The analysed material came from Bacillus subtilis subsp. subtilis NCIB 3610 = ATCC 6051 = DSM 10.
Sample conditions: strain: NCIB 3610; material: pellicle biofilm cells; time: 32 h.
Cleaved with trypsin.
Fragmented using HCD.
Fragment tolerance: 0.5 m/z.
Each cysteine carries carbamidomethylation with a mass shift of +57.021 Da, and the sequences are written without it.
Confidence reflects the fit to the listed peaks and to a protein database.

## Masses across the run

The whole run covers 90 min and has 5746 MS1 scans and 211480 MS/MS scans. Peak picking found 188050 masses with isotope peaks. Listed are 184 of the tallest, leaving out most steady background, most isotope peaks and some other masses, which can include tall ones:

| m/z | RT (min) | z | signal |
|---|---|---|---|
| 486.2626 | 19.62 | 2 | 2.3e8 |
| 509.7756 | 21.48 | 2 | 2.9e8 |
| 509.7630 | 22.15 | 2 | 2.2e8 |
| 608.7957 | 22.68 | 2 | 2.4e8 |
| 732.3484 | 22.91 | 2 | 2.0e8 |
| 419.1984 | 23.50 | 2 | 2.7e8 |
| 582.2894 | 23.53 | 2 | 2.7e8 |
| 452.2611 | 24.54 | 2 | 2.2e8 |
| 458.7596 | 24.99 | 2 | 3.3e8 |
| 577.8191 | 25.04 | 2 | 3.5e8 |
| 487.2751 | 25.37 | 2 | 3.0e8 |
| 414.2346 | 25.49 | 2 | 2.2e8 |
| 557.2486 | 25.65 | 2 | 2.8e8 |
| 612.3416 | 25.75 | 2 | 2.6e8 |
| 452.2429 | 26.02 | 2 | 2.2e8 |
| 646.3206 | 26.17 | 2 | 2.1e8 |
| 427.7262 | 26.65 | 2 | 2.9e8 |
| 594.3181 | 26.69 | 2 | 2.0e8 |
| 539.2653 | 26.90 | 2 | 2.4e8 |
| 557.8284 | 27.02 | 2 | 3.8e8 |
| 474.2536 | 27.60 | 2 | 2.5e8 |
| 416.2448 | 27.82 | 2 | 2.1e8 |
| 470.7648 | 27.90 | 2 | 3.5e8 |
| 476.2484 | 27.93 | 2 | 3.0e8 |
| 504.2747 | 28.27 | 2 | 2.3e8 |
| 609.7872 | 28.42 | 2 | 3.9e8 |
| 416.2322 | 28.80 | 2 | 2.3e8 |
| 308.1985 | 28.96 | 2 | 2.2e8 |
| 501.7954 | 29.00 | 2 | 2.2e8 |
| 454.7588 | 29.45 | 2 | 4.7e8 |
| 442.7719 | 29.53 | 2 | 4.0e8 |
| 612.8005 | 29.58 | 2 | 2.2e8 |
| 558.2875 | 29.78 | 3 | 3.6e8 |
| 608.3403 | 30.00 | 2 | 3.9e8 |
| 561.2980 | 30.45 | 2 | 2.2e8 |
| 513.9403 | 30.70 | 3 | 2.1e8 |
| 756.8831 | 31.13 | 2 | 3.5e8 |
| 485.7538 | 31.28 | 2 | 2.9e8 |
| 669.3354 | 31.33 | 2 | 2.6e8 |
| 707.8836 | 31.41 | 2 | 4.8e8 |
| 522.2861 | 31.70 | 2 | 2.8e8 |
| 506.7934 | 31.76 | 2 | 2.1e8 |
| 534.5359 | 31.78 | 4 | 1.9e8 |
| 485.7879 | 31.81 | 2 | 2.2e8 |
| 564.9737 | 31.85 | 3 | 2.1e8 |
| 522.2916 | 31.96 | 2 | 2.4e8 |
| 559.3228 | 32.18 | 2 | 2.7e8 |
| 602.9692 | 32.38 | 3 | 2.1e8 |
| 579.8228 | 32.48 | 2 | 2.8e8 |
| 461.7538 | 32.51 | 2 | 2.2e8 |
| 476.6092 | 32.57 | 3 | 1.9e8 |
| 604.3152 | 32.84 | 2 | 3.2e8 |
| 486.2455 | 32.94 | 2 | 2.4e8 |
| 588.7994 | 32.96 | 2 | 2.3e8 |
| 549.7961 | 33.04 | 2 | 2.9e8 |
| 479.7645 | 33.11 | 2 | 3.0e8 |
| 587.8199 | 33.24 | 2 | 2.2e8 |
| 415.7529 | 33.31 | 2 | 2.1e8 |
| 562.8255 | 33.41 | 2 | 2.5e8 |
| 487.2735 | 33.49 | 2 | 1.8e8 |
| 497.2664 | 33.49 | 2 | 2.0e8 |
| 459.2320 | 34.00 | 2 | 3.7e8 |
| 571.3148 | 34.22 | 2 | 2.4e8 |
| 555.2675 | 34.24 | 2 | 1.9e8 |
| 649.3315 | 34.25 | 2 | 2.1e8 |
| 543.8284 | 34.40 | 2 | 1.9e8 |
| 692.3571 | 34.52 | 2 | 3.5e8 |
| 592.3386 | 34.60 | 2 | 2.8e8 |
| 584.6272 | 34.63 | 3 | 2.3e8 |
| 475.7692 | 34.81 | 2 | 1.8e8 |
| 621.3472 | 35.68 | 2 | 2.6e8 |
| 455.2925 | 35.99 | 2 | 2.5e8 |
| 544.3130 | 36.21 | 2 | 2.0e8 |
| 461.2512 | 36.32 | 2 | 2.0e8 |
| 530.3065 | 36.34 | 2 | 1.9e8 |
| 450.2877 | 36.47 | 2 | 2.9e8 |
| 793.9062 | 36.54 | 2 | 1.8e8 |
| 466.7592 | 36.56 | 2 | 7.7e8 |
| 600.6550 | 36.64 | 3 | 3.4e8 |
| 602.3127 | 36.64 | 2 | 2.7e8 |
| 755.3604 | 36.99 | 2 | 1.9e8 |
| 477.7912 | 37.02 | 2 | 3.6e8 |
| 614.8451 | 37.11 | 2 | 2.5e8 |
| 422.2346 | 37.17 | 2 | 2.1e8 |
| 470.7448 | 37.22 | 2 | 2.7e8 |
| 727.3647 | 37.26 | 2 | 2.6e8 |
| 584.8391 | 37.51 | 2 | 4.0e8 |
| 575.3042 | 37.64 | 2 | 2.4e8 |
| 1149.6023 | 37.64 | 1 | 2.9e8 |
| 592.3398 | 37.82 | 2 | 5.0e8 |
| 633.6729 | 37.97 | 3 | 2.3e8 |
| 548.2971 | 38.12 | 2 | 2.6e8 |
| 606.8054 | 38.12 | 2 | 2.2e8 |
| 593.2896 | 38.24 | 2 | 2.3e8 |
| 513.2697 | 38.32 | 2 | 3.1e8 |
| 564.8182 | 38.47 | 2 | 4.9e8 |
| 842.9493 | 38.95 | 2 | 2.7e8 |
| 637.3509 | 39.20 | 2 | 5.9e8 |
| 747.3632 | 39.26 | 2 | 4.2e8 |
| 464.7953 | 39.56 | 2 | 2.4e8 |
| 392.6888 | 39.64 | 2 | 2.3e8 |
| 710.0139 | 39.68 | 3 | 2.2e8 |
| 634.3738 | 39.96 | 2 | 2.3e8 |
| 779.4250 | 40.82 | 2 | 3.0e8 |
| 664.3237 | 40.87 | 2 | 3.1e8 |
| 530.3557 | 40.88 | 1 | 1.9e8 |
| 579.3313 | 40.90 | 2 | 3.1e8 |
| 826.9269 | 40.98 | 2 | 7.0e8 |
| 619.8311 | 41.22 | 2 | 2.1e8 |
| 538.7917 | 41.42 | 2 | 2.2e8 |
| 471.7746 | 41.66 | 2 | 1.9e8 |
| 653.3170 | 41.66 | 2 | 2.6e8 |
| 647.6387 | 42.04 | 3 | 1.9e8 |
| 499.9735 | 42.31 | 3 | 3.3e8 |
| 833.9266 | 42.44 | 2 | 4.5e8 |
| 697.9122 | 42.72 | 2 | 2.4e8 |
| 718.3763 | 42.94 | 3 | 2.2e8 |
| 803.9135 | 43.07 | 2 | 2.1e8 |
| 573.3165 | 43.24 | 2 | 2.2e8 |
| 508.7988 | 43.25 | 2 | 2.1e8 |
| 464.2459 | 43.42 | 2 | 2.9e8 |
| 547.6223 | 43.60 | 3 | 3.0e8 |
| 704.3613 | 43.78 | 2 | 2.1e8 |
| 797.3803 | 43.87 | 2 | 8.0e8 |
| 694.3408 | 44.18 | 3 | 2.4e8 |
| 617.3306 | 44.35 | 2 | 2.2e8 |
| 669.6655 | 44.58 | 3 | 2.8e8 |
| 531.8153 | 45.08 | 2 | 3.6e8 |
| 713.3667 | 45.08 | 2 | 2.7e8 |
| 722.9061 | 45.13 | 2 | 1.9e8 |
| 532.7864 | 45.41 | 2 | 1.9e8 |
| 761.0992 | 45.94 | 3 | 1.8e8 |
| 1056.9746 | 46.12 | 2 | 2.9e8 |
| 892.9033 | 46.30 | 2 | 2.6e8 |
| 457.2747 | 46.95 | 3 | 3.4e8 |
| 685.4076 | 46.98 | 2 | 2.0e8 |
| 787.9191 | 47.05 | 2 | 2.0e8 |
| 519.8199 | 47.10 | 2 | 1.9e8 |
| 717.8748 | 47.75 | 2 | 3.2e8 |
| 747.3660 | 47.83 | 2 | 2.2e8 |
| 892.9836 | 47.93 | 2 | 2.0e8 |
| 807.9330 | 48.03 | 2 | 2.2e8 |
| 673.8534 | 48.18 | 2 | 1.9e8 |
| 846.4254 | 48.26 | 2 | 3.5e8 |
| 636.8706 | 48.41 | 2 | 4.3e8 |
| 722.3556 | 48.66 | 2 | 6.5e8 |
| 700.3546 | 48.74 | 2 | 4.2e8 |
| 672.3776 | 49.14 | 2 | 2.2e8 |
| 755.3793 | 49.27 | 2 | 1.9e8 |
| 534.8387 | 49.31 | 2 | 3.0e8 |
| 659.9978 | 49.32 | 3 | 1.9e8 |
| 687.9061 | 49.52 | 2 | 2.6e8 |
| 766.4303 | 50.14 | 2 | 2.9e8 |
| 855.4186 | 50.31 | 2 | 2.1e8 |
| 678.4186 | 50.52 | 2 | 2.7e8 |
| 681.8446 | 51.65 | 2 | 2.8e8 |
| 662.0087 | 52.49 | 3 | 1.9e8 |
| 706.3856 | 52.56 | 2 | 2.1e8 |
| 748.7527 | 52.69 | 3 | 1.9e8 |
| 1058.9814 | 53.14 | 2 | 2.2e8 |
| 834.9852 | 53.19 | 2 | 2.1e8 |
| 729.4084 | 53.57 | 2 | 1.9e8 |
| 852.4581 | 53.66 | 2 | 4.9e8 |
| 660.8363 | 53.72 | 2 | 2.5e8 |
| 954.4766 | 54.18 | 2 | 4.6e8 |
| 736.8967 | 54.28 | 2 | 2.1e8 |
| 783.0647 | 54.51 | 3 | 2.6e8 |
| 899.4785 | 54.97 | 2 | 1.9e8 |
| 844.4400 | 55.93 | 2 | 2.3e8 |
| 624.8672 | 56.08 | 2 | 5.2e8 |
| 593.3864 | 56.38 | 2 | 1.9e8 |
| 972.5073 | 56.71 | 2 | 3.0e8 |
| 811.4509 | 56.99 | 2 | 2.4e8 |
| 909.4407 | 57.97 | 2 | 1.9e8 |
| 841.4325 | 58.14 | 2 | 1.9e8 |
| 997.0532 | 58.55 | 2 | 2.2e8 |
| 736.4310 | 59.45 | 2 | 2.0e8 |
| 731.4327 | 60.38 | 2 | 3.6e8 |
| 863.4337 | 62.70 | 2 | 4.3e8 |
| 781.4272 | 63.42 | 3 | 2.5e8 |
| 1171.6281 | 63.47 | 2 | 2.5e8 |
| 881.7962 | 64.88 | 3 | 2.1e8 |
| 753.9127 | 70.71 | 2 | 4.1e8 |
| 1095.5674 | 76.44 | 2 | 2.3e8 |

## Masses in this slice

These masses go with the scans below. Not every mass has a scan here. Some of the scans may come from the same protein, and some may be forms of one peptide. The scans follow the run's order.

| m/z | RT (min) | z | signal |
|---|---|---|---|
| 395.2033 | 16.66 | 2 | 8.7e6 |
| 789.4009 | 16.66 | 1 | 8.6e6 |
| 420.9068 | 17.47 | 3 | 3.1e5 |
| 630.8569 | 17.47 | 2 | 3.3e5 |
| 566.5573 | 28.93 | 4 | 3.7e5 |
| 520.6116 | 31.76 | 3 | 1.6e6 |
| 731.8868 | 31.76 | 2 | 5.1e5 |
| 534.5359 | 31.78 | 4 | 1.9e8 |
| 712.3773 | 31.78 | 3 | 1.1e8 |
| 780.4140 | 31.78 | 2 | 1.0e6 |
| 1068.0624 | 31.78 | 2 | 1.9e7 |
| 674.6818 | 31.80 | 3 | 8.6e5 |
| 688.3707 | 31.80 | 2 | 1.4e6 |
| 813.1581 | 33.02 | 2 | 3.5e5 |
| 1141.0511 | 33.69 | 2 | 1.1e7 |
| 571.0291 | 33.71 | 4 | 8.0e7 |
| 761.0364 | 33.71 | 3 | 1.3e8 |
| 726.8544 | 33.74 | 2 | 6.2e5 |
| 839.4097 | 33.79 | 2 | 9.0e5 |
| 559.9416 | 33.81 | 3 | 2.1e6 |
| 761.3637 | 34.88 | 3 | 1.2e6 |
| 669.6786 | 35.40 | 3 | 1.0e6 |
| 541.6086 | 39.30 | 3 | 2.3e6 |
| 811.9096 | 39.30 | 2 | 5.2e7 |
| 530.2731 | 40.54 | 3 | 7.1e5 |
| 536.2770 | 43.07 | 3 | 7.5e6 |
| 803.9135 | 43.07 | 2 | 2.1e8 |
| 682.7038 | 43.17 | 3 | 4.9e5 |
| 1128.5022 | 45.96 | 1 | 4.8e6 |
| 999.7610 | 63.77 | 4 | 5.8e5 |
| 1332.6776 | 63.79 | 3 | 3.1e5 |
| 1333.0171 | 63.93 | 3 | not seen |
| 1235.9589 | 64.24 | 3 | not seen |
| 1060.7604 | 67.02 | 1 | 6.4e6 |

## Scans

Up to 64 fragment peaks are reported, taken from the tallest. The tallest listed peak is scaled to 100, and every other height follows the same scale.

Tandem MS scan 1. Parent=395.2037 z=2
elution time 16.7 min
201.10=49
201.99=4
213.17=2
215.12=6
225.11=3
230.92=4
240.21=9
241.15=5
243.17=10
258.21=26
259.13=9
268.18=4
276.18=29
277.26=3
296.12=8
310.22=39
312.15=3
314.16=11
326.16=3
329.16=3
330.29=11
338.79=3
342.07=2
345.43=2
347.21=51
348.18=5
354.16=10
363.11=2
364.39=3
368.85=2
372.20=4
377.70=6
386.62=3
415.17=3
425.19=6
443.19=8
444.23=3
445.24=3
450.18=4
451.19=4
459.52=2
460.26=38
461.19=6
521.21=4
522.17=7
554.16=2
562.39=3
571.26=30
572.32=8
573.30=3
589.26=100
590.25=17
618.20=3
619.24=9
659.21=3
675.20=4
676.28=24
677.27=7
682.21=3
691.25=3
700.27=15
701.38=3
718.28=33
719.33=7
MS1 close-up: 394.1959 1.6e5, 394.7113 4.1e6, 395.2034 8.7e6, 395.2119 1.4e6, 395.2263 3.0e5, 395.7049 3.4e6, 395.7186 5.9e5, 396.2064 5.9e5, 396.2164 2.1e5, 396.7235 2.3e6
Assignment: AEELAEK, 99%
Annotated peaks:
y2: 276.18
y3: 347.21
y4: 460.26
y5: 589.26
y6: 718.28
b2: 201.10
b4: 443.19
y2-18: 258.21
y3-18: 329.16
y5-18: 571.26
y6-18: 700.27
b3-18: 312.15
b4-18: 425.19
b3 or y3-17: 330.29
b4 iso1: 444.23
y4 iso1: 461.19
y5 iso1: 590.25
y6 iso1: 719.33

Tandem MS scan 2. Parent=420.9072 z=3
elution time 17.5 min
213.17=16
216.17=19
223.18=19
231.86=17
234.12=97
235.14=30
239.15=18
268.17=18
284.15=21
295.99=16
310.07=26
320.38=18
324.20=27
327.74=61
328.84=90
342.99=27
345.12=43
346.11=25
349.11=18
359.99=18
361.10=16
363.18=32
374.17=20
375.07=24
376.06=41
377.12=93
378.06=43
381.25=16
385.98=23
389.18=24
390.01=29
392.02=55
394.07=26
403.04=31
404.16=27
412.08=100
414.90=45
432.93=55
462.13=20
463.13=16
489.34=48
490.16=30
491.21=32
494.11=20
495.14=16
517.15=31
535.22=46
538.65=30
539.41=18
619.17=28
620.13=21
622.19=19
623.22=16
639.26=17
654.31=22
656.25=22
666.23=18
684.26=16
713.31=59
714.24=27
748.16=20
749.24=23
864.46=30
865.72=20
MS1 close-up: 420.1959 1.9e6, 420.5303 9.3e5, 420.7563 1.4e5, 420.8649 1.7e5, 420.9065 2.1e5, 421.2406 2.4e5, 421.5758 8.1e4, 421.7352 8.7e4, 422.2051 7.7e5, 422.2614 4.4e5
Assignment: SPVLSGGKPGPHK, 99%
Annotated peaks:
y3: 381.25
y5: 535.22
y8(2+): 389.18
y9: 864.46
y9(2+): 432.93
y12(3+): 392.02
b9(2+): 412.08
y3-18: 363.18
y2 or b3: 284.15
y10(2+) or b11(2+): 489.34
parent-18(3+): 414.90

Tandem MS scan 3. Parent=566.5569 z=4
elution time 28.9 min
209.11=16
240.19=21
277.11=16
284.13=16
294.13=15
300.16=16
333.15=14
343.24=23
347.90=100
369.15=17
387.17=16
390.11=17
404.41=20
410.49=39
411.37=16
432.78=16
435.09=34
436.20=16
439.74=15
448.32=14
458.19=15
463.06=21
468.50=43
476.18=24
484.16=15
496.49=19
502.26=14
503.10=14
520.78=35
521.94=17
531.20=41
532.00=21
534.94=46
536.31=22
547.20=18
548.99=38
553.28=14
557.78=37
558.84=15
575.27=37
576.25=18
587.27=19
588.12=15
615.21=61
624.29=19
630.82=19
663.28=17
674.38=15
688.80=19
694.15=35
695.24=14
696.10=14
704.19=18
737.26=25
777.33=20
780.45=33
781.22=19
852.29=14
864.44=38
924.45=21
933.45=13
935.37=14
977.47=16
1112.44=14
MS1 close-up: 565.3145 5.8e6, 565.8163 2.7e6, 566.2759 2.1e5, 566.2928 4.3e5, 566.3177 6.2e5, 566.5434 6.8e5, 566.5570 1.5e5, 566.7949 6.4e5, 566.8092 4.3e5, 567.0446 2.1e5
Assignment: KIYAVEPSDSPVLSGGKPGPHK, 99%
Annotated peaks:
y2: 284.13
y6: 663.28
y8: 777.33
y9: 864.44
y9(2+): 432.78
y10: 977.47
y12(2+): 587.27
y13(2+): 630.82
y14(2+): 688.80
y16(2+): 780.45
y16(3+): 520.78
b4: 476.18
b5: 575.27
b9(2+): 502.26
b3-18: 387.17
b4-18: 458.19
b5 iso1: 576.25

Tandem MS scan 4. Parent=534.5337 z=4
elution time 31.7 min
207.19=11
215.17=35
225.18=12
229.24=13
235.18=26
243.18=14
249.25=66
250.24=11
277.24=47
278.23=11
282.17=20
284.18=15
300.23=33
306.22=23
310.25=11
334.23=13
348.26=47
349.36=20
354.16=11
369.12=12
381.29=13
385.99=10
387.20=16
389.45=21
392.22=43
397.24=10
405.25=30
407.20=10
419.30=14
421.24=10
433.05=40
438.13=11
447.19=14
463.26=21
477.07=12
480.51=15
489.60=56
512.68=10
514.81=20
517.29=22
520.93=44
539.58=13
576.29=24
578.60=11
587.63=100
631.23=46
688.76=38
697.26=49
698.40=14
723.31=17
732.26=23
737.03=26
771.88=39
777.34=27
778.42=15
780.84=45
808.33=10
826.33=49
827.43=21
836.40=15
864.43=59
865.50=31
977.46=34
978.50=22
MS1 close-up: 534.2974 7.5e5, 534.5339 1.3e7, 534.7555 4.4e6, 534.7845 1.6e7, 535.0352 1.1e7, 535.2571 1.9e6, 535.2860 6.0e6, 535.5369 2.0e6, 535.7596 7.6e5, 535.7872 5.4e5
Compared with scan 3, the neutral mass is about 128.09 Da lighter. Recurring here: that scan's y8, y9, y10, y12(2+), y13(2+), y14(2+), y16(2+) and y16(3+). Shifted by that mass: scan 3's b4 to 348.26 (b3 here), b5 to 447.19 (b4 here).
Assignment: IYAVEPSDSPVLSGGKPGPHK, 99%
Annotated peaks:
y2: 284.18
y3: 381.29
y4: 438.13
y8: 777.34
y8(2+): 389.45
y9: 864.43
y10: 977.46
y10(2+): 489.60
y12(2+): 587.63
y12(3+): 392.22
y13(2+): 631.23
y14(2+): 688.76
y16(2+): 780.84
y16(3+): 520.93
b2: 277.24
b3: 348.26
b4: 447.19
b5: 576.29
b15(2+): 737.03
y5-18: 517.29
a2: 249.25
y4-17 or y13(3+): 421.24
y15(2+) or a7: 732.26
y8 iso1: 778.42
y9 iso1: 865.50
y10 iso1: 978.50

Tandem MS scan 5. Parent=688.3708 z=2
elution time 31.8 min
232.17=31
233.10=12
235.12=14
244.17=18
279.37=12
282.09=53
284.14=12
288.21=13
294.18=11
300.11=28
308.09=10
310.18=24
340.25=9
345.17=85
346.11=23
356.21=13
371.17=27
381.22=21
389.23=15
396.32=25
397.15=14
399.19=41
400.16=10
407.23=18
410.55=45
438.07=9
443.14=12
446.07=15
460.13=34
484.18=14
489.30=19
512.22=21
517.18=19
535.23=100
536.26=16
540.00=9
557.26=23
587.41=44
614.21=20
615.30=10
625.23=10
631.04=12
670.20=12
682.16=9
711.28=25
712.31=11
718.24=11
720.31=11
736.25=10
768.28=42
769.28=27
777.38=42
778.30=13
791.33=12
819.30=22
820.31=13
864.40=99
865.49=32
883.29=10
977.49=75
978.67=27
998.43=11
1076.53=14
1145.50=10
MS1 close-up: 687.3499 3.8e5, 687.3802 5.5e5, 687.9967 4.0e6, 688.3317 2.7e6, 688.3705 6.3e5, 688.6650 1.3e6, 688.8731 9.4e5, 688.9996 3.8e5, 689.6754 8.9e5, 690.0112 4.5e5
Against scan 2, the neutral mass is about 115.03 Da heavier. Shared peaks include scan 2's y3, y5, y8(2+) and y9.
Assignment: DSPVLSGGKPGPHK, 99%
Annotated peaks:
y2: 284.14
y3: 381.22
y4: 438.07
y5: 535.23
y7: 720.31
y8: 777.38
y8(2+): 389.23
y9: 864.40
y10: 977.49
y11: 1076.53
y12(2+): 587.41
y13(2+): 631.04
b3: 300.11
b4: 399.19
b5: 512.22
y5-18: 517.18
b3-18: 282.09
a4: 371.17
a5: 484.18
y10(2+) or b11-18(2+): 489.30
b4 iso1: 400.16
y5 iso1: 536.26
y8 iso1: 778.30
y9 iso1: 865.49
y10 iso1: 978.67

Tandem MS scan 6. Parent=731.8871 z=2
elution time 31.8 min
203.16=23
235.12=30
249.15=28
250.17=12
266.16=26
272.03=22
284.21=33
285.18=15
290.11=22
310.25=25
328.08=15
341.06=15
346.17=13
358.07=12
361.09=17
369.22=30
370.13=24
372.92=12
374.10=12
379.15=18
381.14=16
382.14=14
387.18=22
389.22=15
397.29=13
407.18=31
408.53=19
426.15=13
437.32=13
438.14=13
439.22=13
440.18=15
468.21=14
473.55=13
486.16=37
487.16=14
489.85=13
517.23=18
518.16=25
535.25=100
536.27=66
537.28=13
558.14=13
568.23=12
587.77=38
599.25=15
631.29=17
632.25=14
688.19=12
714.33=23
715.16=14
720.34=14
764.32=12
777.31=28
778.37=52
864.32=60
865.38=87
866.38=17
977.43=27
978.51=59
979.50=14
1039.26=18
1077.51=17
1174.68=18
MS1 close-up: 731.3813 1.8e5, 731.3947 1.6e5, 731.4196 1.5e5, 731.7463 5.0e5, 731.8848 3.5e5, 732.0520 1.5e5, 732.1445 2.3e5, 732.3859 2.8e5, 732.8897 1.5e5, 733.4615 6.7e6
Against scan 5, this peptide measures about 87.03 Da heavier. The peaks in common include scan 5's y3, y5, y7, y8, y8(2+), y9, y10 and y12(2+). Moved by the same mass: scan 5's b3 to 387.18 (b4 here), b4 to 486.16 (b5 here), b5 to 599.25 (b6 here).
Assignment: SDSPVLSGGKPGPHK, 99%
Annotated peaks:
y2: 284.21
y3: 381.14
y5: 535.25
y7: 720.34
y8: 777.31
y8(2+): 389.22
y9: 864.32
y10: 977.43
y12(2+): 587.77
b2: 203.16
b3: 290.11
b4: 387.18
b5: 486.16
b6: 599.25
y2-18: 266.16
y5-18: 517.23
y5-17: 518.16
b3-18: 272.03
b4-18: 369.22
b5-18: 468.21
b5 iso1: 487.16

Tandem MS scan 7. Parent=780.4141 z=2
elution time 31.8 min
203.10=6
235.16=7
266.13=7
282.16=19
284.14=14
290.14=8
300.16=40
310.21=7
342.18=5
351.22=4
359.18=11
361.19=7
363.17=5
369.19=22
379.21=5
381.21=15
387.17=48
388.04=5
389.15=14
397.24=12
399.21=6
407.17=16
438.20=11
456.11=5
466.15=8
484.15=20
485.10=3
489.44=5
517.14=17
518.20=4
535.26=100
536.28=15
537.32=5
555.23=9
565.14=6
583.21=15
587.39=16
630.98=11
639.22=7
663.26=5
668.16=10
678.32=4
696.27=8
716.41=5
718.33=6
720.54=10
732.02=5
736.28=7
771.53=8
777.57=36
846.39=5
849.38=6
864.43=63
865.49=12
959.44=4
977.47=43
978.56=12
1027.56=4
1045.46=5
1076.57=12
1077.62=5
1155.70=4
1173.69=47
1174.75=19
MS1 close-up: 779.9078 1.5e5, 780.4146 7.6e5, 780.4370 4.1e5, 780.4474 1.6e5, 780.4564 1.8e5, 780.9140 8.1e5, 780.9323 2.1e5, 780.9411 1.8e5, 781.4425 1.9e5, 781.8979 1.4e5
Compared with scan 6, this peptide measures about 97.05 Da heavier. Shared peaks include that scan's y3, y5, y7, y8, y8(2+), y9, y10 and y12(2+). Shifted by that mass: scan 6's b2 to 300.16 (b3 here), b3 to 387.17 (b4 here), b4 to 484.15 (b5 here), b5 to 583.21 (b6 here), b6 to 696.27 (b7 here).
Assignment: PSDSPVLSGGKPGPHK, 99%
Annotated peaks:
y2: 284.14
y3: 381.21
y4: 438.20
y5: 535.26
y6: 663.26
y7: 720.54
y8: 777.57
y8(2+): 389.15
y9: 864.43
y10: 977.47
y10(2+): 489.44
y11: 1076.57
y12: 1173.69
y12(2+): 587.39
y13(2+): 630.98
y15(2+): 732.02
b3: 300.16
b4: 387.17
b5: 484.15
b6: 583.21
b7: 696.27
y2-18: 266.13
y3-18: 363.17
y9-18: 846.39
y10-18: 959.44
y12-18: 1155.70
b3-18: 282.16
b4-18: 369.19
b5-18: 466.15
b6-18: 565.14
b7-18: 678.32
a4: 359.18
a5: 456.11
a6: 555.23
parent-18(2+): 771.53
b4 iso1: 388.04
b5 iso1: 485.10
y5 iso1: 536.28
y9 iso1: 865.49
y10 iso1: 978.56
y11 iso1: 1077.62
y12 iso1: 1174.75

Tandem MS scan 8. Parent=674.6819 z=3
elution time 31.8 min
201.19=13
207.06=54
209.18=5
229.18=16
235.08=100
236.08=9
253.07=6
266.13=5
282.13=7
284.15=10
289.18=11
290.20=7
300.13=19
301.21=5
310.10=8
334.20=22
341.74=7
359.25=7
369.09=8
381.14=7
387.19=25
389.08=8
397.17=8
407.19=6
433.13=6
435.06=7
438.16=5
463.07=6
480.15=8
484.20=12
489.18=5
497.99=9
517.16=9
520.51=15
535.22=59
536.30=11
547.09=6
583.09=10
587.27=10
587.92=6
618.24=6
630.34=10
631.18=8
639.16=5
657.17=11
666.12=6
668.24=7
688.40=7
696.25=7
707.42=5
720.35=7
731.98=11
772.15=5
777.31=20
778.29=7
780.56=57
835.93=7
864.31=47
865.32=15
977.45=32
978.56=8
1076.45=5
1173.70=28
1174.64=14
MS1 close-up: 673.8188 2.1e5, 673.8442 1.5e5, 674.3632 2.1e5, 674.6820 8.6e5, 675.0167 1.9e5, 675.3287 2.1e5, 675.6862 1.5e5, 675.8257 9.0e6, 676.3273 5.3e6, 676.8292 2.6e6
Relative to scan 4, this peptide measures about 113.08 Da lighter. The two peak together, so the shorter may have broken off the longer in the ion source. Recurring here: scan 4's y4, y8, y9, y10, y10(2+), y12(2+), y14(2+) and y16(2+). Shifted by that mass: scan 4's b3 to 235.08 (b2 here), b4 to 334.20 (b3 here), b5 to 463.07 (b4 here).
Assignment: YAVEPSDSPVLSGGKPGPHK, 99%
Annotated peaks:
y2: 284.15
y3: 381.14
y4: 438.16
y5: 535.22
y7: 720.35
y8: 777.31
y9: 864.31
y10: 977.45
y10(2+): 489.18
y11: 1076.45
y12: 1173.70
y12(2+): 587.27
y14(2+): 688.40
y15(2+): 731.98
y16(2+): 780.56
b2: 235.08
b3: 334.20
b4: 463.07
y2-18: 266.13
y5-18: 517.16
a2: 207.06
y5 iso1: 536.30
y8 iso1: 778.29
y9 iso1: 865.32
y10 iso1: 978.56
y12 iso1: 1174.64

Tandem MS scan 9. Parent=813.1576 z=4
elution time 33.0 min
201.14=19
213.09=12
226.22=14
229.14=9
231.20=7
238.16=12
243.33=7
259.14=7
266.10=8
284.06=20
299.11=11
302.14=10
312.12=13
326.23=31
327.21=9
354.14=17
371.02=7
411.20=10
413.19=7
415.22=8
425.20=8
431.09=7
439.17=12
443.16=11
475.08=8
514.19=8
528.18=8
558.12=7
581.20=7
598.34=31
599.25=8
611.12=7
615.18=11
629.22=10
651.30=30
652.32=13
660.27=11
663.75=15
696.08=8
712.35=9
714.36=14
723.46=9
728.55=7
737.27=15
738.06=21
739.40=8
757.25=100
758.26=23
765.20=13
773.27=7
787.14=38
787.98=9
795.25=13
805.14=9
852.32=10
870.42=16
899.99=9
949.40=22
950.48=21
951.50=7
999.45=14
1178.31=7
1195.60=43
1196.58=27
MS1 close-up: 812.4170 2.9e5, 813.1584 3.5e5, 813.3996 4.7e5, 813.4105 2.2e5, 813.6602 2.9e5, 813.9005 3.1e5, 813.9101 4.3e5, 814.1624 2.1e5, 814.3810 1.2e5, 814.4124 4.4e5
Assignment: K(+70.04)AEELAEKHGYFVPQQFNNPSNPEIHR, 85%
Annotated peaks:
y2: 312.12
y3: 425.20
y3(2+): 213.09
y5: 651.30
y5(2+): 326.23
y6: 765.20
y7: 852.32
y8: 949.40
b4: 528.18
b6: 712.35
b11(2+): 663.75
b12(2+): 737.27
b13(2+): 787.14
y5 iso1: 652.32

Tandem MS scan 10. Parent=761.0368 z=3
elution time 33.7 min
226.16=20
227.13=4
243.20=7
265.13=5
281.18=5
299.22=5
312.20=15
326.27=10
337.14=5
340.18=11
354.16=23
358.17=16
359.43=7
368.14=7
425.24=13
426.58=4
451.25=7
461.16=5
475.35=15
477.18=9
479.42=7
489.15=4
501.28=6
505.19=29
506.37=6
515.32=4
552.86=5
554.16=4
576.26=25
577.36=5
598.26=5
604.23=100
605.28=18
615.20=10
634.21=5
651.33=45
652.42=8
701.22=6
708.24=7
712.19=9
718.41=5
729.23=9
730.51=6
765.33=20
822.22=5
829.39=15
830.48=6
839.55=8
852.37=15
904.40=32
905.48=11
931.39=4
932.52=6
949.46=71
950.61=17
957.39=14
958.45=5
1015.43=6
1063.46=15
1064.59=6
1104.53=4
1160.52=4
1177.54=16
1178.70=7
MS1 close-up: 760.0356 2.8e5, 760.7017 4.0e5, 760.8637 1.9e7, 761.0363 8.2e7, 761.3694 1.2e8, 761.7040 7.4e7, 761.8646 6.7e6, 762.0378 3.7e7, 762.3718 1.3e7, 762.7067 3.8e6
Relative to scan 9, this peptide measures about 968.51 Da lighter. The peaks in common include that scan's y2, y3, y5, y5(2+), y6, y7 and y8.
Assignment: HGYFVPQQFNNPSNPEIHR, 99%
Annotated peaks:
y2: 312.20
y3: 425.24
y5: 651.33
y5(2+): 326.27
y6: 765.33
y7: 852.37
y8: 949.46
y8(2+): 475.35
y9: 1063.46
y10: 1177.54
y14(2+): 839.55
b3: 358.17
b4: 505.19
b5: 604.23
b6: 701.22
b7: 829.39
b8: 957.39
b9: 1104.53
b9(2+): 552.86
y8-18: 931.39
y8-17: 932.52
y10-17: 1160.52
b3-18: 340.18
a4: 477.18
a5: 576.26
b4 iso1: 506.37
b5 iso1: 605.28
y5 iso1: 652.42
b7 iso1: 830.48
y8 iso1: 950.61
b8 iso1: 958.45
y9 iso1: 1064.59
y10 iso1: 1178.70

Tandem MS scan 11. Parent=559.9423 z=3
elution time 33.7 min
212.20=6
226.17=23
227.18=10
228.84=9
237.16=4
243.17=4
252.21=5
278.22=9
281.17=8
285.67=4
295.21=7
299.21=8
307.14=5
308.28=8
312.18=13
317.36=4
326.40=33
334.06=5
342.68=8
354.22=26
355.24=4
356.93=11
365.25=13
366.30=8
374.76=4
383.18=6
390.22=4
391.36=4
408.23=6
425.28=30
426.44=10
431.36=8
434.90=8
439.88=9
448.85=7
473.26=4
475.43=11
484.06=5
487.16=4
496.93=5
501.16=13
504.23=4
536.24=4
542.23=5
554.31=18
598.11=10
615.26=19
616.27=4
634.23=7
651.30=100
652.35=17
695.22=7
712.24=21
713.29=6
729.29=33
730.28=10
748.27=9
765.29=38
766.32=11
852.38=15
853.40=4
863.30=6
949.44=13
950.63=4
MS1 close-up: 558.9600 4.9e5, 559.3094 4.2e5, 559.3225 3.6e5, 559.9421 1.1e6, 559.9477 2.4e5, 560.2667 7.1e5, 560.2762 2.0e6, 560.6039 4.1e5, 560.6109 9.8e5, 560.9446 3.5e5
Relative to scan 10, the neutral mass is about 603.28 Da lighter. The peaks in common include that scan's y2, y3, y5, y5(2+), y6, y7, y8 and y8(2+). Shifted by that mass: scan 10's b7 to 226.17 (b2 here), b8 to 354.22 (b3 here), b9 to 501.16 (b4 here).
Assignment: PQQFNNPSNPEIHR, 99%
Annotated peaks:
y2: 312.18
y3: 425.28
y4: 554.31
y5: 651.30
y5(2+): 326.40
y6: 765.29
y6(2+): 383.18
y7: 852.38
y8: 949.44
y8(2+): 475.43
b2: 226.17
b3: 354.22
b4: 501.16
b5: 615.26
b5(2+): 308.28
b6: 729.29
b6(2+): 365.25
y3-17: 408.23
y4-18: 536.24
y6-17: 748.27
b6-17: 712.24
a4: 473.26
b3 iso1: 355.24
y3 iso1: 426.44
b5 iso1: 616.27
y5 iso1: 652.35
b6-17 iso1: 713.29
b6 iso1: 730.28
y6 iso1: 766.32
y7 iso1: 853.40
y8 iso1: 950.63

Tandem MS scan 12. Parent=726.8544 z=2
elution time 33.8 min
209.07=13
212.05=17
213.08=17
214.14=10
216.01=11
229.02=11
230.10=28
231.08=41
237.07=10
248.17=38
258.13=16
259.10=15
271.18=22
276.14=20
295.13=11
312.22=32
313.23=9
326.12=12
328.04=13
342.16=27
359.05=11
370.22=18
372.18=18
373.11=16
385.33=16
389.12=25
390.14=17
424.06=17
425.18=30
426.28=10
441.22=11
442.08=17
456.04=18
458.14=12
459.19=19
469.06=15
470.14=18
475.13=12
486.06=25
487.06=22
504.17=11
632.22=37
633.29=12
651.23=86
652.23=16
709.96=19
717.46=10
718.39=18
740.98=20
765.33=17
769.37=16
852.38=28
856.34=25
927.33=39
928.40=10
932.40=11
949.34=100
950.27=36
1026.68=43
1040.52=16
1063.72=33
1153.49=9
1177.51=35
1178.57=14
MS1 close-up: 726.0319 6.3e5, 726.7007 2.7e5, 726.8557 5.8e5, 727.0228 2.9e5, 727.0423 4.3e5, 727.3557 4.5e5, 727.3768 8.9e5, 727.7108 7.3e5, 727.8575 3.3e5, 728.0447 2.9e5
Compared with scan 11, the neutral mass is about 225.11 Da lighter. Shared peaks include scan 11's y2, y3, y5, y6, y7 and y8. Moved by the same mass: that scan's b4 to 276.14 (b2 here), b6 to 504.17 (b4 here).
Assignment: QFNNPSNPEIHR, 99%
Annotated peaks:
y2: 312.22
y3: 425.18
y5: 651.23
y6: 765.33
y7: 852.38
y8: 949.34
y9: 1063.72
y10: 1177.51
b2: 276.14
b4: 504.17
y2-17: 295.13
y8-17: 932.40
b2-18: 258.13
b3-18: 372.18
b4-18: 486.06
a2: 248.17
y3 iso1: 426.28
y5 iso1: 652.23
y8 iso1: 950.27
y10 iso1: 1178.57

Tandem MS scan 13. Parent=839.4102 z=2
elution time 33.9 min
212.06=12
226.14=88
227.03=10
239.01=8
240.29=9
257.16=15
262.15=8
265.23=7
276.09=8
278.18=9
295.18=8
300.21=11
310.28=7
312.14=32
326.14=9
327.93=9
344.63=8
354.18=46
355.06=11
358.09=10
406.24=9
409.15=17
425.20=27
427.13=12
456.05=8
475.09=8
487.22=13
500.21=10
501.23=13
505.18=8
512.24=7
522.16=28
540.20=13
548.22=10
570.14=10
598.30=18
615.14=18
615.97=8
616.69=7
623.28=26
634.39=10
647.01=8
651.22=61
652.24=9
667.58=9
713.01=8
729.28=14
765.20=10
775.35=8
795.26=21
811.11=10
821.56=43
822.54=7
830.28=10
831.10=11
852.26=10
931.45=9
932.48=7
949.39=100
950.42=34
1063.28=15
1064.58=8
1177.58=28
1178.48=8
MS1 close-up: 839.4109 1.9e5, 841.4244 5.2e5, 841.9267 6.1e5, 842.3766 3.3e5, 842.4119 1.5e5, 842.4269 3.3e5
Same neutral mass as scan 11, in a different charge state and at about the same time. The peaks in common include that scan's b4, b5, b6, y2, y3, y5, y7 and y8.
Assignment: PQQFNNPSNPEIHR, 99%
Annotated peaks:
y2: 312.14
y3: 425.20
y5: 651.22
y7: 852.26
y8: 949.39
y10: 1177.58
b2: 226.14
b3: 354.18
b4: 501.23
b5: 615.14
b6: 729.28
y8-18: 931.45
b5-17: 598.30
a3: 326.14
parent-18(2+): 830.28
b3 iso1: 355.06
b5 iso1: 615.97
y5 iso1: 652.24
y8 iso1: 950.42
y10 iso1: 1178.48

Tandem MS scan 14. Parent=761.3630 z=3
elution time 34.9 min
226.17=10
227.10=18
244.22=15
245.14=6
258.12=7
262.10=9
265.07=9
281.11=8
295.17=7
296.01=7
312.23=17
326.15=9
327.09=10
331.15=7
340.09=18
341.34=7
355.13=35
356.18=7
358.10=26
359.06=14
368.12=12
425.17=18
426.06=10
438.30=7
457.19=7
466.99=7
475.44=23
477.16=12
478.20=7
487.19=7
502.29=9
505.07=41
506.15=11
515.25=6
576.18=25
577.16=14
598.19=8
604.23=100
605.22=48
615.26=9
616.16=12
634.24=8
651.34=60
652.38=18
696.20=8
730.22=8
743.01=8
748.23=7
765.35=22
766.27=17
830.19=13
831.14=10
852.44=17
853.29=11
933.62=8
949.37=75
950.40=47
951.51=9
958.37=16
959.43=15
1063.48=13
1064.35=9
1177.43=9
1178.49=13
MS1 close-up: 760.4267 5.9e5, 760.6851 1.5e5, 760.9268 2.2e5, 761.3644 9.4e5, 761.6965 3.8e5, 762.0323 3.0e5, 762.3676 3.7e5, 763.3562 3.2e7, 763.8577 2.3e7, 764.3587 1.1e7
Assignment: HGYFVPQ(+0.98)QFNNPSNPEIHR, 50%; alternatively HGYFVPQQFN(+0.98)NPSNPEIHR, 20%; alternatively HGYFVPQQ(+0.98)FNNPSNPEIHR, 15%; alternatively HGYFVPQQFNN(+0.98)PSNPEIHR, 10%
The doubt is over which residue is modified.
Annotated peaks for the leading candidate:
y2: 312.23
y3: 425.17
y5: 651.34
y5(2+): 326.15
y6: 765.35
y7: 852.44
y8: 949.37
y8(2+): 475.44
y9: 1063.48
y9(3+): 355.13
y10: 1177.43
b3: 358.10
b4: 505.07
b5: 604.23
b7: 830.19
b8: 958.37
y2-17: 295.17
y5-17: 634.24
y6-17: 748.23
b3-18: 340.09
b4-18: 487.19
a4: 477.16
b4 iso1: 506.15
b5 iso1: 605.22
y5 iso1: 652.38
y7 iso1: 853.29
y8 iso1: 950.40
y9 iso1: 1064.35

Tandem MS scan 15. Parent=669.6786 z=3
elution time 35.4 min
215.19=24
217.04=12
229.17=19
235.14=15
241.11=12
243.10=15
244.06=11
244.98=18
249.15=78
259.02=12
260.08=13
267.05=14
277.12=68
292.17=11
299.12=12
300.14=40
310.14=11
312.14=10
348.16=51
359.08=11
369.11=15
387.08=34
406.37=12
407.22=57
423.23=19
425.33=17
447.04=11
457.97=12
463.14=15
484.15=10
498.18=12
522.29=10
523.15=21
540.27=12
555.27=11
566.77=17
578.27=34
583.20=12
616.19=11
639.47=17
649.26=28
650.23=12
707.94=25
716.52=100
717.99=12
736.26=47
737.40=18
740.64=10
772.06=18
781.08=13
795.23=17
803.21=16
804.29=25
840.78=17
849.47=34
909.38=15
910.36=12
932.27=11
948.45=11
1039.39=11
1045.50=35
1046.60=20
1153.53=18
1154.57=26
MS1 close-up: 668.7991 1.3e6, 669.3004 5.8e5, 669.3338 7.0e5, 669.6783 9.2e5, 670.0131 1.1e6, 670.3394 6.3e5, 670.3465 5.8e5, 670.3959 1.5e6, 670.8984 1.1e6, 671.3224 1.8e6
Against scan 4, this peptide measures about 128.09 Da lighter. Recurring here: scan 4's b2 and b3. Moved by the same mass, divided by the ion's charge: scan 4's y4 to 310.14 (y3 here), y8 to 649.26 (y7 here), y9 to 736.26 (y8 here), y10 to 849.47 (y9 here), y10(2+) to 425.33 (y9(2+) here).
Assignment: IYAVEPSDSPVLSGGKPGPH, 99%
Annotated peaks:
y3: 310.14
y4: 407.22
y7: 649.26
y8: 736.26
y9: 849.47
y9(2+): 425.33
y10: 948.45
y11: 1045.50
y12(2+): 566.77
y15(2+): 716.52
y16(2+): 781.08
b2: 277.12
b3: 348.16
y2-18: 235.14
a2: 249.15
y7 iso1: 650.23
y8 iso1: 737.40
y11 iso1: 1046.60

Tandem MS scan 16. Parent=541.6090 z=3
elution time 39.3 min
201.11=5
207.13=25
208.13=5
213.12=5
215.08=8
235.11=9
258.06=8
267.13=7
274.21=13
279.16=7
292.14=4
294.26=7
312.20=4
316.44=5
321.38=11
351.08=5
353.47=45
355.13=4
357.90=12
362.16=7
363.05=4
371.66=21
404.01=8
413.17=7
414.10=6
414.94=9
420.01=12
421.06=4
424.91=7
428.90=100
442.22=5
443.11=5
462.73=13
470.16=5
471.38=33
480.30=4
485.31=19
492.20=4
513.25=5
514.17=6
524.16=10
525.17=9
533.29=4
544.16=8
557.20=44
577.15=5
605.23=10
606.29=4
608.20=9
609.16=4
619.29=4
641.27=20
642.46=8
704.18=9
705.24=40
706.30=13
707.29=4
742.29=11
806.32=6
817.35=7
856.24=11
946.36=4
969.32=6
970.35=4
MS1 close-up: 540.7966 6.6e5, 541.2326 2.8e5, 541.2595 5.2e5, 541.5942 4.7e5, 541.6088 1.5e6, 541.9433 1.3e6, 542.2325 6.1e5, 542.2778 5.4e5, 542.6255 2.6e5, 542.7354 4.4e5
Assignment: AYGAELVLTPGAEGM(+15.99)K, 99%
Annotated peaks:
y3: 351.08
y4: 480.30
y6: 608.20
y7: 705.24
y7(2+): 353.47
y8: 806.32
b2: 235.11
b3: 292.14
b5: 492.20
b6: 605.23
b7: 704.18
b8: 817.35
y11-18(2+): 557.20
a2: 207.13
b6 iso1: 606.29
y6 iso1: 609.16
y7 iso1: 706.30

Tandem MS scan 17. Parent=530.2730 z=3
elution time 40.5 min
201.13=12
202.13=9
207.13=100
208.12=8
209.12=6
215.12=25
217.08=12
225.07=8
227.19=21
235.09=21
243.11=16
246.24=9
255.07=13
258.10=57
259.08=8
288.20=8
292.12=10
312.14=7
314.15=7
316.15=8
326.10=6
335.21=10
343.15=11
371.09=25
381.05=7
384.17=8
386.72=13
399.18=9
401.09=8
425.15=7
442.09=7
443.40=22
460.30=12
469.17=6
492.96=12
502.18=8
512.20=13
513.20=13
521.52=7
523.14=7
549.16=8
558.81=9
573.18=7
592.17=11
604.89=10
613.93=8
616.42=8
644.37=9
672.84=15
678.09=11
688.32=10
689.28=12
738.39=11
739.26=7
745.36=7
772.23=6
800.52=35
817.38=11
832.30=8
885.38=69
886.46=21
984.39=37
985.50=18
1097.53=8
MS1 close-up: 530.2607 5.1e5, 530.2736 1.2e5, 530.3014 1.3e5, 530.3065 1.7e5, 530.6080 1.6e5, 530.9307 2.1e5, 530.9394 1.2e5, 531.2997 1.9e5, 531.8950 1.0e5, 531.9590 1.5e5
Compared with scan 16, this peptide measures about 34.01 Da lighter. The peaks in common include scan 16's b2, b3 and b8. Shifted by that mass: that scan's y8 to 772.23.
Assignment: AYGAELVLT(-18.01)PGAEGMK, 85%
Annotated peaks:
y3: 335.21
y6: 592.17
y7: 689.28
y8: 772.23
y8(2+): 386.72
y9: 885.38
y9(2+): 443.40
y10: 984.39
y10(2+): 492.96
y11: 1097.53
y11(2+): 549.16
y12(2+): 613.93
y14(2+): 678.09
b2: 235.09
b3: 292.12
b8: 817.38
b2-18: 217.08
a2: 207.13
y9 iso1: 886.46
y10 iso1: 985.50

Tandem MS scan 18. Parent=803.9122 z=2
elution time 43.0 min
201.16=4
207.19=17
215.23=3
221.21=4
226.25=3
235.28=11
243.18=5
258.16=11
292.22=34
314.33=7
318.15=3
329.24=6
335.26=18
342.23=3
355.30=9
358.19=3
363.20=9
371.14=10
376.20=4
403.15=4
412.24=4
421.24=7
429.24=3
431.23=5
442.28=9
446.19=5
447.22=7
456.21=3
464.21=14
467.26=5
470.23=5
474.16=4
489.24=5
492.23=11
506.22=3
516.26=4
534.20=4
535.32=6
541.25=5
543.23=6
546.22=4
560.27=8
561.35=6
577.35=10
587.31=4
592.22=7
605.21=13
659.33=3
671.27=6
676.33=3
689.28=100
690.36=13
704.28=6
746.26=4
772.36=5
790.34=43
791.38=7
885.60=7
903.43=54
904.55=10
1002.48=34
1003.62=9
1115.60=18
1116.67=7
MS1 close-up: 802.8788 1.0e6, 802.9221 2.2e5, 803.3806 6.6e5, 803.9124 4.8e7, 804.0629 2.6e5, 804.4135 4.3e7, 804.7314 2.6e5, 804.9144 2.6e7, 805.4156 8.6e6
Against scan 16, the neutral mass is about 16.00 Da lighter. Recurring here: scan 16's b2, b3, b5, b6 and b7. Moved by the same mass: scan 16's y3 to 335.26, y4 to 464.21, y6 to 592.22, y7 to 689.28, y8 to 790.34.
Assignment: AYGAELVLTPGAEGMK, 99%
Annotated peaks:
y3: 335.26
y4: 464.21
y5: 535.32
y6: 592.22
y7: 689.28
y8: 790.34
y9: 903.43
y10: 1002.48
y11: 1115.60
b2: 235.28
b3: 292.22
b4: 363.20
b5: 492.23
b6: 605.21
b7: 704.28
y3-17: 318.15
y4-18: 446.19
y4-17: 447.22
y7-18: 671.27
y8-18: 772.36
b5-18: 474.16
b6-18: 587.31
a2: 207.19
a6: 577.35
a7: 676.33
y7 iso1: 690.36
y8 iso1: 791.38
y9 iso1: 904.55
y10 iso1: 1003.62
y11 iso1: 1116.67

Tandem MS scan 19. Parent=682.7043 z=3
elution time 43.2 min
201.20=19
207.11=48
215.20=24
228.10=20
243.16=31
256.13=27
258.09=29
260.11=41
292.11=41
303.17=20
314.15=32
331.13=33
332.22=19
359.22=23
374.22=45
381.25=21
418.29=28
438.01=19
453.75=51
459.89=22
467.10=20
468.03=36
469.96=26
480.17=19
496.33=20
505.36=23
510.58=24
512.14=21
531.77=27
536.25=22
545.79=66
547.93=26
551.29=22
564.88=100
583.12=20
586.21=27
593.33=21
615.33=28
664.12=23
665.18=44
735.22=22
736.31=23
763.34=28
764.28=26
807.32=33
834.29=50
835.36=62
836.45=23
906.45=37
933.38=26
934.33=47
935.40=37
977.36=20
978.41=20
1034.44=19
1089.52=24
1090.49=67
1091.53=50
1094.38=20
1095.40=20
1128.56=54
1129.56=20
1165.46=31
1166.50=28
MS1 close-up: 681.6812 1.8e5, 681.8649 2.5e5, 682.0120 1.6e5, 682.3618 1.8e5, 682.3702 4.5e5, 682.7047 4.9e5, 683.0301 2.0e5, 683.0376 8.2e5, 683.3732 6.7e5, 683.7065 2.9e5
Assignment: unknown

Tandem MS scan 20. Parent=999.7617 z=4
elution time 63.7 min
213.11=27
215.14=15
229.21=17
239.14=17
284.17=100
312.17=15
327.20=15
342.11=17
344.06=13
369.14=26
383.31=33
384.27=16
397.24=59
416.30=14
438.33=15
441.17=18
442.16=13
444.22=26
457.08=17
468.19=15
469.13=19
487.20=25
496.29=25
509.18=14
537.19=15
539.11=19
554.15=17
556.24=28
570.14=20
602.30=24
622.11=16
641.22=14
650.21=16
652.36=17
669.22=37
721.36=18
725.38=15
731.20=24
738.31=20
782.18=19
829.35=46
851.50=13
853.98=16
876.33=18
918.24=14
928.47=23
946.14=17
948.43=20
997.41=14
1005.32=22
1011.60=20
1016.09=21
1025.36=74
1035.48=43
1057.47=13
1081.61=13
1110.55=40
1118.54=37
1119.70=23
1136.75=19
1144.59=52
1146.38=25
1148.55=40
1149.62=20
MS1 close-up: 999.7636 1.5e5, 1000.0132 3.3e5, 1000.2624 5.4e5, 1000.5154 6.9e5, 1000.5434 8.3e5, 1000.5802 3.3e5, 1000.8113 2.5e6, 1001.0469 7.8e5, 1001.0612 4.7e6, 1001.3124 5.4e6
Assignment: EIVEQFGDDQLDAFVAGIGTGGTITGAGEVLKEAYPSIK, 90%
Annotated peaks:
y4: 444.22
y21(2+): 1025.36
y22(2+): 1081.61
b3: 342.11
a2: 215.14
y19(2+) or y29(3+): 946.14
b22(2+) or y23(2+): 1110.55

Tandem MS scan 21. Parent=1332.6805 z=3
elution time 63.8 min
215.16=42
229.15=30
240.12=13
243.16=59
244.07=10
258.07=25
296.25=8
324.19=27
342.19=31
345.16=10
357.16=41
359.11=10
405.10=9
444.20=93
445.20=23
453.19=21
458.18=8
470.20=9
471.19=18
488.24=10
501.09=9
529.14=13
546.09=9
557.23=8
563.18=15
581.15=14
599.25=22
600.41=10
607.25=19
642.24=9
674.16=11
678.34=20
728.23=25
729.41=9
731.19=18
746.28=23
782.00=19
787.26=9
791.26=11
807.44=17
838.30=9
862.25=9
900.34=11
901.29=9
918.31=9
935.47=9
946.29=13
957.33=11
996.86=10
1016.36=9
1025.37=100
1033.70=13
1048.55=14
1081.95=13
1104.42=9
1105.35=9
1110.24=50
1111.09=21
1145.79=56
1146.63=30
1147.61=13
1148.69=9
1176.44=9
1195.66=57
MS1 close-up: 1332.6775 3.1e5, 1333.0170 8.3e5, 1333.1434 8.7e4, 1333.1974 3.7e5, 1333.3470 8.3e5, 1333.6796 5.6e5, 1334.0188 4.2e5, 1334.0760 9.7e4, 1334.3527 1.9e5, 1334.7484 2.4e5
The same neutral mass as scan 20, in a different charge state and at about the same time. Recurring here: that scan's b3, y4 and y21(2+).
Assignment: EIVEQFGDDQLDAFVAGIGTGGTITGAGEVLKEAYPSIK, 98%
Annotated peaks:
y4: 444.20
y5: 607.25
y6: 678.34
y7: 807.44
y8: 935.47
y9: 1048.55
y10: 1147.61
y15(2+): 782.00
y21(2+): 1025.37
y23(2+): 1110.24
y24(2+): 1145.79
b2: 243.16
b3: 342.19
b4: 471.19
b5: 599.25
b6: 746.28
b8: 918.31
b3-18: 324.19
b4-18: 453.19
b8-18: 900.34
b9-17: 1016.36
a2: 215.16
b21(2+) or y22(2+): 1081.95
y4 iso1: 445.20
b5 iso1: 600.41
y10 iso1: 1148.69

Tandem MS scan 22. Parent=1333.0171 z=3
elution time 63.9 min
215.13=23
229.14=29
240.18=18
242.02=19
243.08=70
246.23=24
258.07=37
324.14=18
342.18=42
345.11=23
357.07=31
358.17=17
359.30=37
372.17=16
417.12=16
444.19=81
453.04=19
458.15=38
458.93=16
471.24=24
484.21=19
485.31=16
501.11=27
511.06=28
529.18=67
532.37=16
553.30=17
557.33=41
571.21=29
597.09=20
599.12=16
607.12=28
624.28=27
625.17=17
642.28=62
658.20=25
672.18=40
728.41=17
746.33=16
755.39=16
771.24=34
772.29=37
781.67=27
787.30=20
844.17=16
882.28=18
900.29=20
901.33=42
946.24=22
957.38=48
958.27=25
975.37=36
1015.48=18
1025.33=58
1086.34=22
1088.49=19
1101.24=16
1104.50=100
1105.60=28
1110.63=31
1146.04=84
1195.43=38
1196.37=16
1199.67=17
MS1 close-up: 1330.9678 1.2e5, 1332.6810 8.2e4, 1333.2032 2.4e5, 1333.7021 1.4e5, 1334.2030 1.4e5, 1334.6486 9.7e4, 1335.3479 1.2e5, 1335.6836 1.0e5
Assignment: EIVEQFGDDQLDAFVAGIGTGGTITGAGEVLKEAYPSIK as its M+1 isotope, 90%
Annotated peaks:
y4: 444.19
y5: 607.12
y19(2+): 946.24
y21(2+): 1025.33
y24(2+): 1146.04
y25(2+): 1195.43
b2: 243.08
b3: 342.18
b4: 471.24
b5: 599.12
b6: 746.33
b3-18: 324.14
b6-18: 728.41
b8-18: 900.29
b9-18: 1015.48
a2: 215.13

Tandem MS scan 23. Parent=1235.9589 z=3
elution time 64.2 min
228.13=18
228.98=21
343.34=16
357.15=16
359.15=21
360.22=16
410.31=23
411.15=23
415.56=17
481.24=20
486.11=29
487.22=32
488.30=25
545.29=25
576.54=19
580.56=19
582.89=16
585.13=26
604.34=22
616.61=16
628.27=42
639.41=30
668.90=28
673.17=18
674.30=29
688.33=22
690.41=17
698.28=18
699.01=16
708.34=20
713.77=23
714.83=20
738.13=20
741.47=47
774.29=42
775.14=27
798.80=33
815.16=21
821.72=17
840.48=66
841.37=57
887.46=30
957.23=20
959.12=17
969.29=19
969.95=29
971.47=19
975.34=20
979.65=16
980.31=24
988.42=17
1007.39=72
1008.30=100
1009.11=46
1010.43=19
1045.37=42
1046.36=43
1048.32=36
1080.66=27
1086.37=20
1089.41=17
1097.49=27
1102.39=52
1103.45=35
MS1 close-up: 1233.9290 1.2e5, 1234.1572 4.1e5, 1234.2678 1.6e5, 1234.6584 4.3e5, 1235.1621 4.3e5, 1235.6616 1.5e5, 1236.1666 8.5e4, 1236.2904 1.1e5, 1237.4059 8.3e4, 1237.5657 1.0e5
Assignment: (-17.03)-QTTGKEIVEQFGDDQLDAFVAGIGTGGTITGAGEVLK, 99%
Annotated peaks:
y3: 359.15
y5: 545.29
y7: 673.17
y8: 774.29
y9: 887.46
y10: 988.42
y11: 1045.37
y12: 1102.39
b6: 628.27
b7: 741.47
b8: 840.48
b9: 969.29
b10: 1097.49
b18(2+): 980.31
b5-18: 481.24
y8 iso1: 775.14
y12 iso1: 1103.45

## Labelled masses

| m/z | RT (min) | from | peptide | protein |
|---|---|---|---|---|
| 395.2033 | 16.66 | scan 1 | AEELAEK | cysK |
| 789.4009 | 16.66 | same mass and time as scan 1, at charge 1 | AEELAEK | cysK |
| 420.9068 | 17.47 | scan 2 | SPVLSGGKPGPHK | cysK |
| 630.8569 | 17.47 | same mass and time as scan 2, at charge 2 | SPVLSGGKPGPHK | cysK |
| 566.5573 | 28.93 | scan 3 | KIYAVEPSDSPVLSGGKPGPHK | cysK |
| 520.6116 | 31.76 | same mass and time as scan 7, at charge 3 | PSDSPVLSGGKPGPHK | cysK |
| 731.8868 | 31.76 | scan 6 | SDSPVLSGGKPGPHK | cysK |
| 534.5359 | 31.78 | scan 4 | IYAVEPSDSPVLSGGKPGPHK | cysK |
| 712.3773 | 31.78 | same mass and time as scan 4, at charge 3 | IYAVEPSDSPVLSGGKPGPHK | cysK |
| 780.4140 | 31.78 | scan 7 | PSDSPVLSGGKPGPHK | cysK |
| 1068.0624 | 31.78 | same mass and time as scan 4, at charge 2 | IYAVEPSDSPVLSGGKPGPHK | cysK |
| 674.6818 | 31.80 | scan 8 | YAVEPSDSPVLSGGKPGPHK | cysK |
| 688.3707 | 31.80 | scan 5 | DSPVLSGGKPGPHK | cysK |
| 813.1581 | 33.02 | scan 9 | K(+70.04)AEELAEKHGYFVPQQFNNPSNPEIHR | cysK |
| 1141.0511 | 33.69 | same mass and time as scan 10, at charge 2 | HGYFVPQQFNNPSNPEIHR | cysK |
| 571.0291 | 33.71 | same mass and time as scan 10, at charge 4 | HGYFVPQQFNNPSNPEIHR | cysK |
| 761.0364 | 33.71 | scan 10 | HGYFVPQQFNNPSNPEIHR | cysK |
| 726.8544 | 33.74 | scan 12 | QFNNPSNPEIHR | cysK |
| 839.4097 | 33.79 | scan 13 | PQQFNNPSNPEIHR | cysK |
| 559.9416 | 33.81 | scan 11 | PQQFNNPSNPEIHR | cysK |
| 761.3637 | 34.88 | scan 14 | HGYFVPQ(+0.98)QFNNPSNPEIHR (site uncertain) | cysK |
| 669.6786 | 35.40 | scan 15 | IYAVEPSDSPVLSGGKPGPH | cysK |
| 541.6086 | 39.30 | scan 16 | AYGAELVLTPGAEGM(+15.99)K | cysK |
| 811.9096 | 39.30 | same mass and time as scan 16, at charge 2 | AYGAELVLTPGAEGM(+15.99)K | cysK |
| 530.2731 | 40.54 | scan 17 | AYGAELVLT(-18.01)PGAEGMK | cysK |
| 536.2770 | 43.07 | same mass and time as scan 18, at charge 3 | AYGAELVLTPGAEGMK | cysK |
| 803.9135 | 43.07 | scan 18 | AYGAELVLTPGAEGMK | cysK |
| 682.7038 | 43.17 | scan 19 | unknown | - |
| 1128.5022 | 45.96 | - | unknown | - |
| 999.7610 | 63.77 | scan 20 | EIVEQFGDDQLDAFVAGIGTGGTITGAGEVLKEAYPSIK | cysK |
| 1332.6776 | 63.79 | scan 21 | EIVEQFGDDQLDAFVAGIGTGGTITGAGEVLKEAYPSIK | cysK |
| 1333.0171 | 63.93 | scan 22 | EIVEQFGDDQLDAFVAGIGTGGTITGAGEVLKEAYPSIK as its M+1 isotope | cysK |
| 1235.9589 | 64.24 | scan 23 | (-17.03)-QTTGKEIVEQFGDDQLDAFVAGIGTGGTITGAGEVLK | cysK |
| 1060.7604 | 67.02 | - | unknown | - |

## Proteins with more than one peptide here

- Scans 1, 2, 3, 4, 5, 6, 7, 8, 9, 10, 11, 12, 13, 14, 15, 16, 17, 18, 20, 21, 22 and 23: 16 peptides of Cysteine synthase (cysK, P37887). These scans cover residues 109-124 and 129-220 of its 308 residues.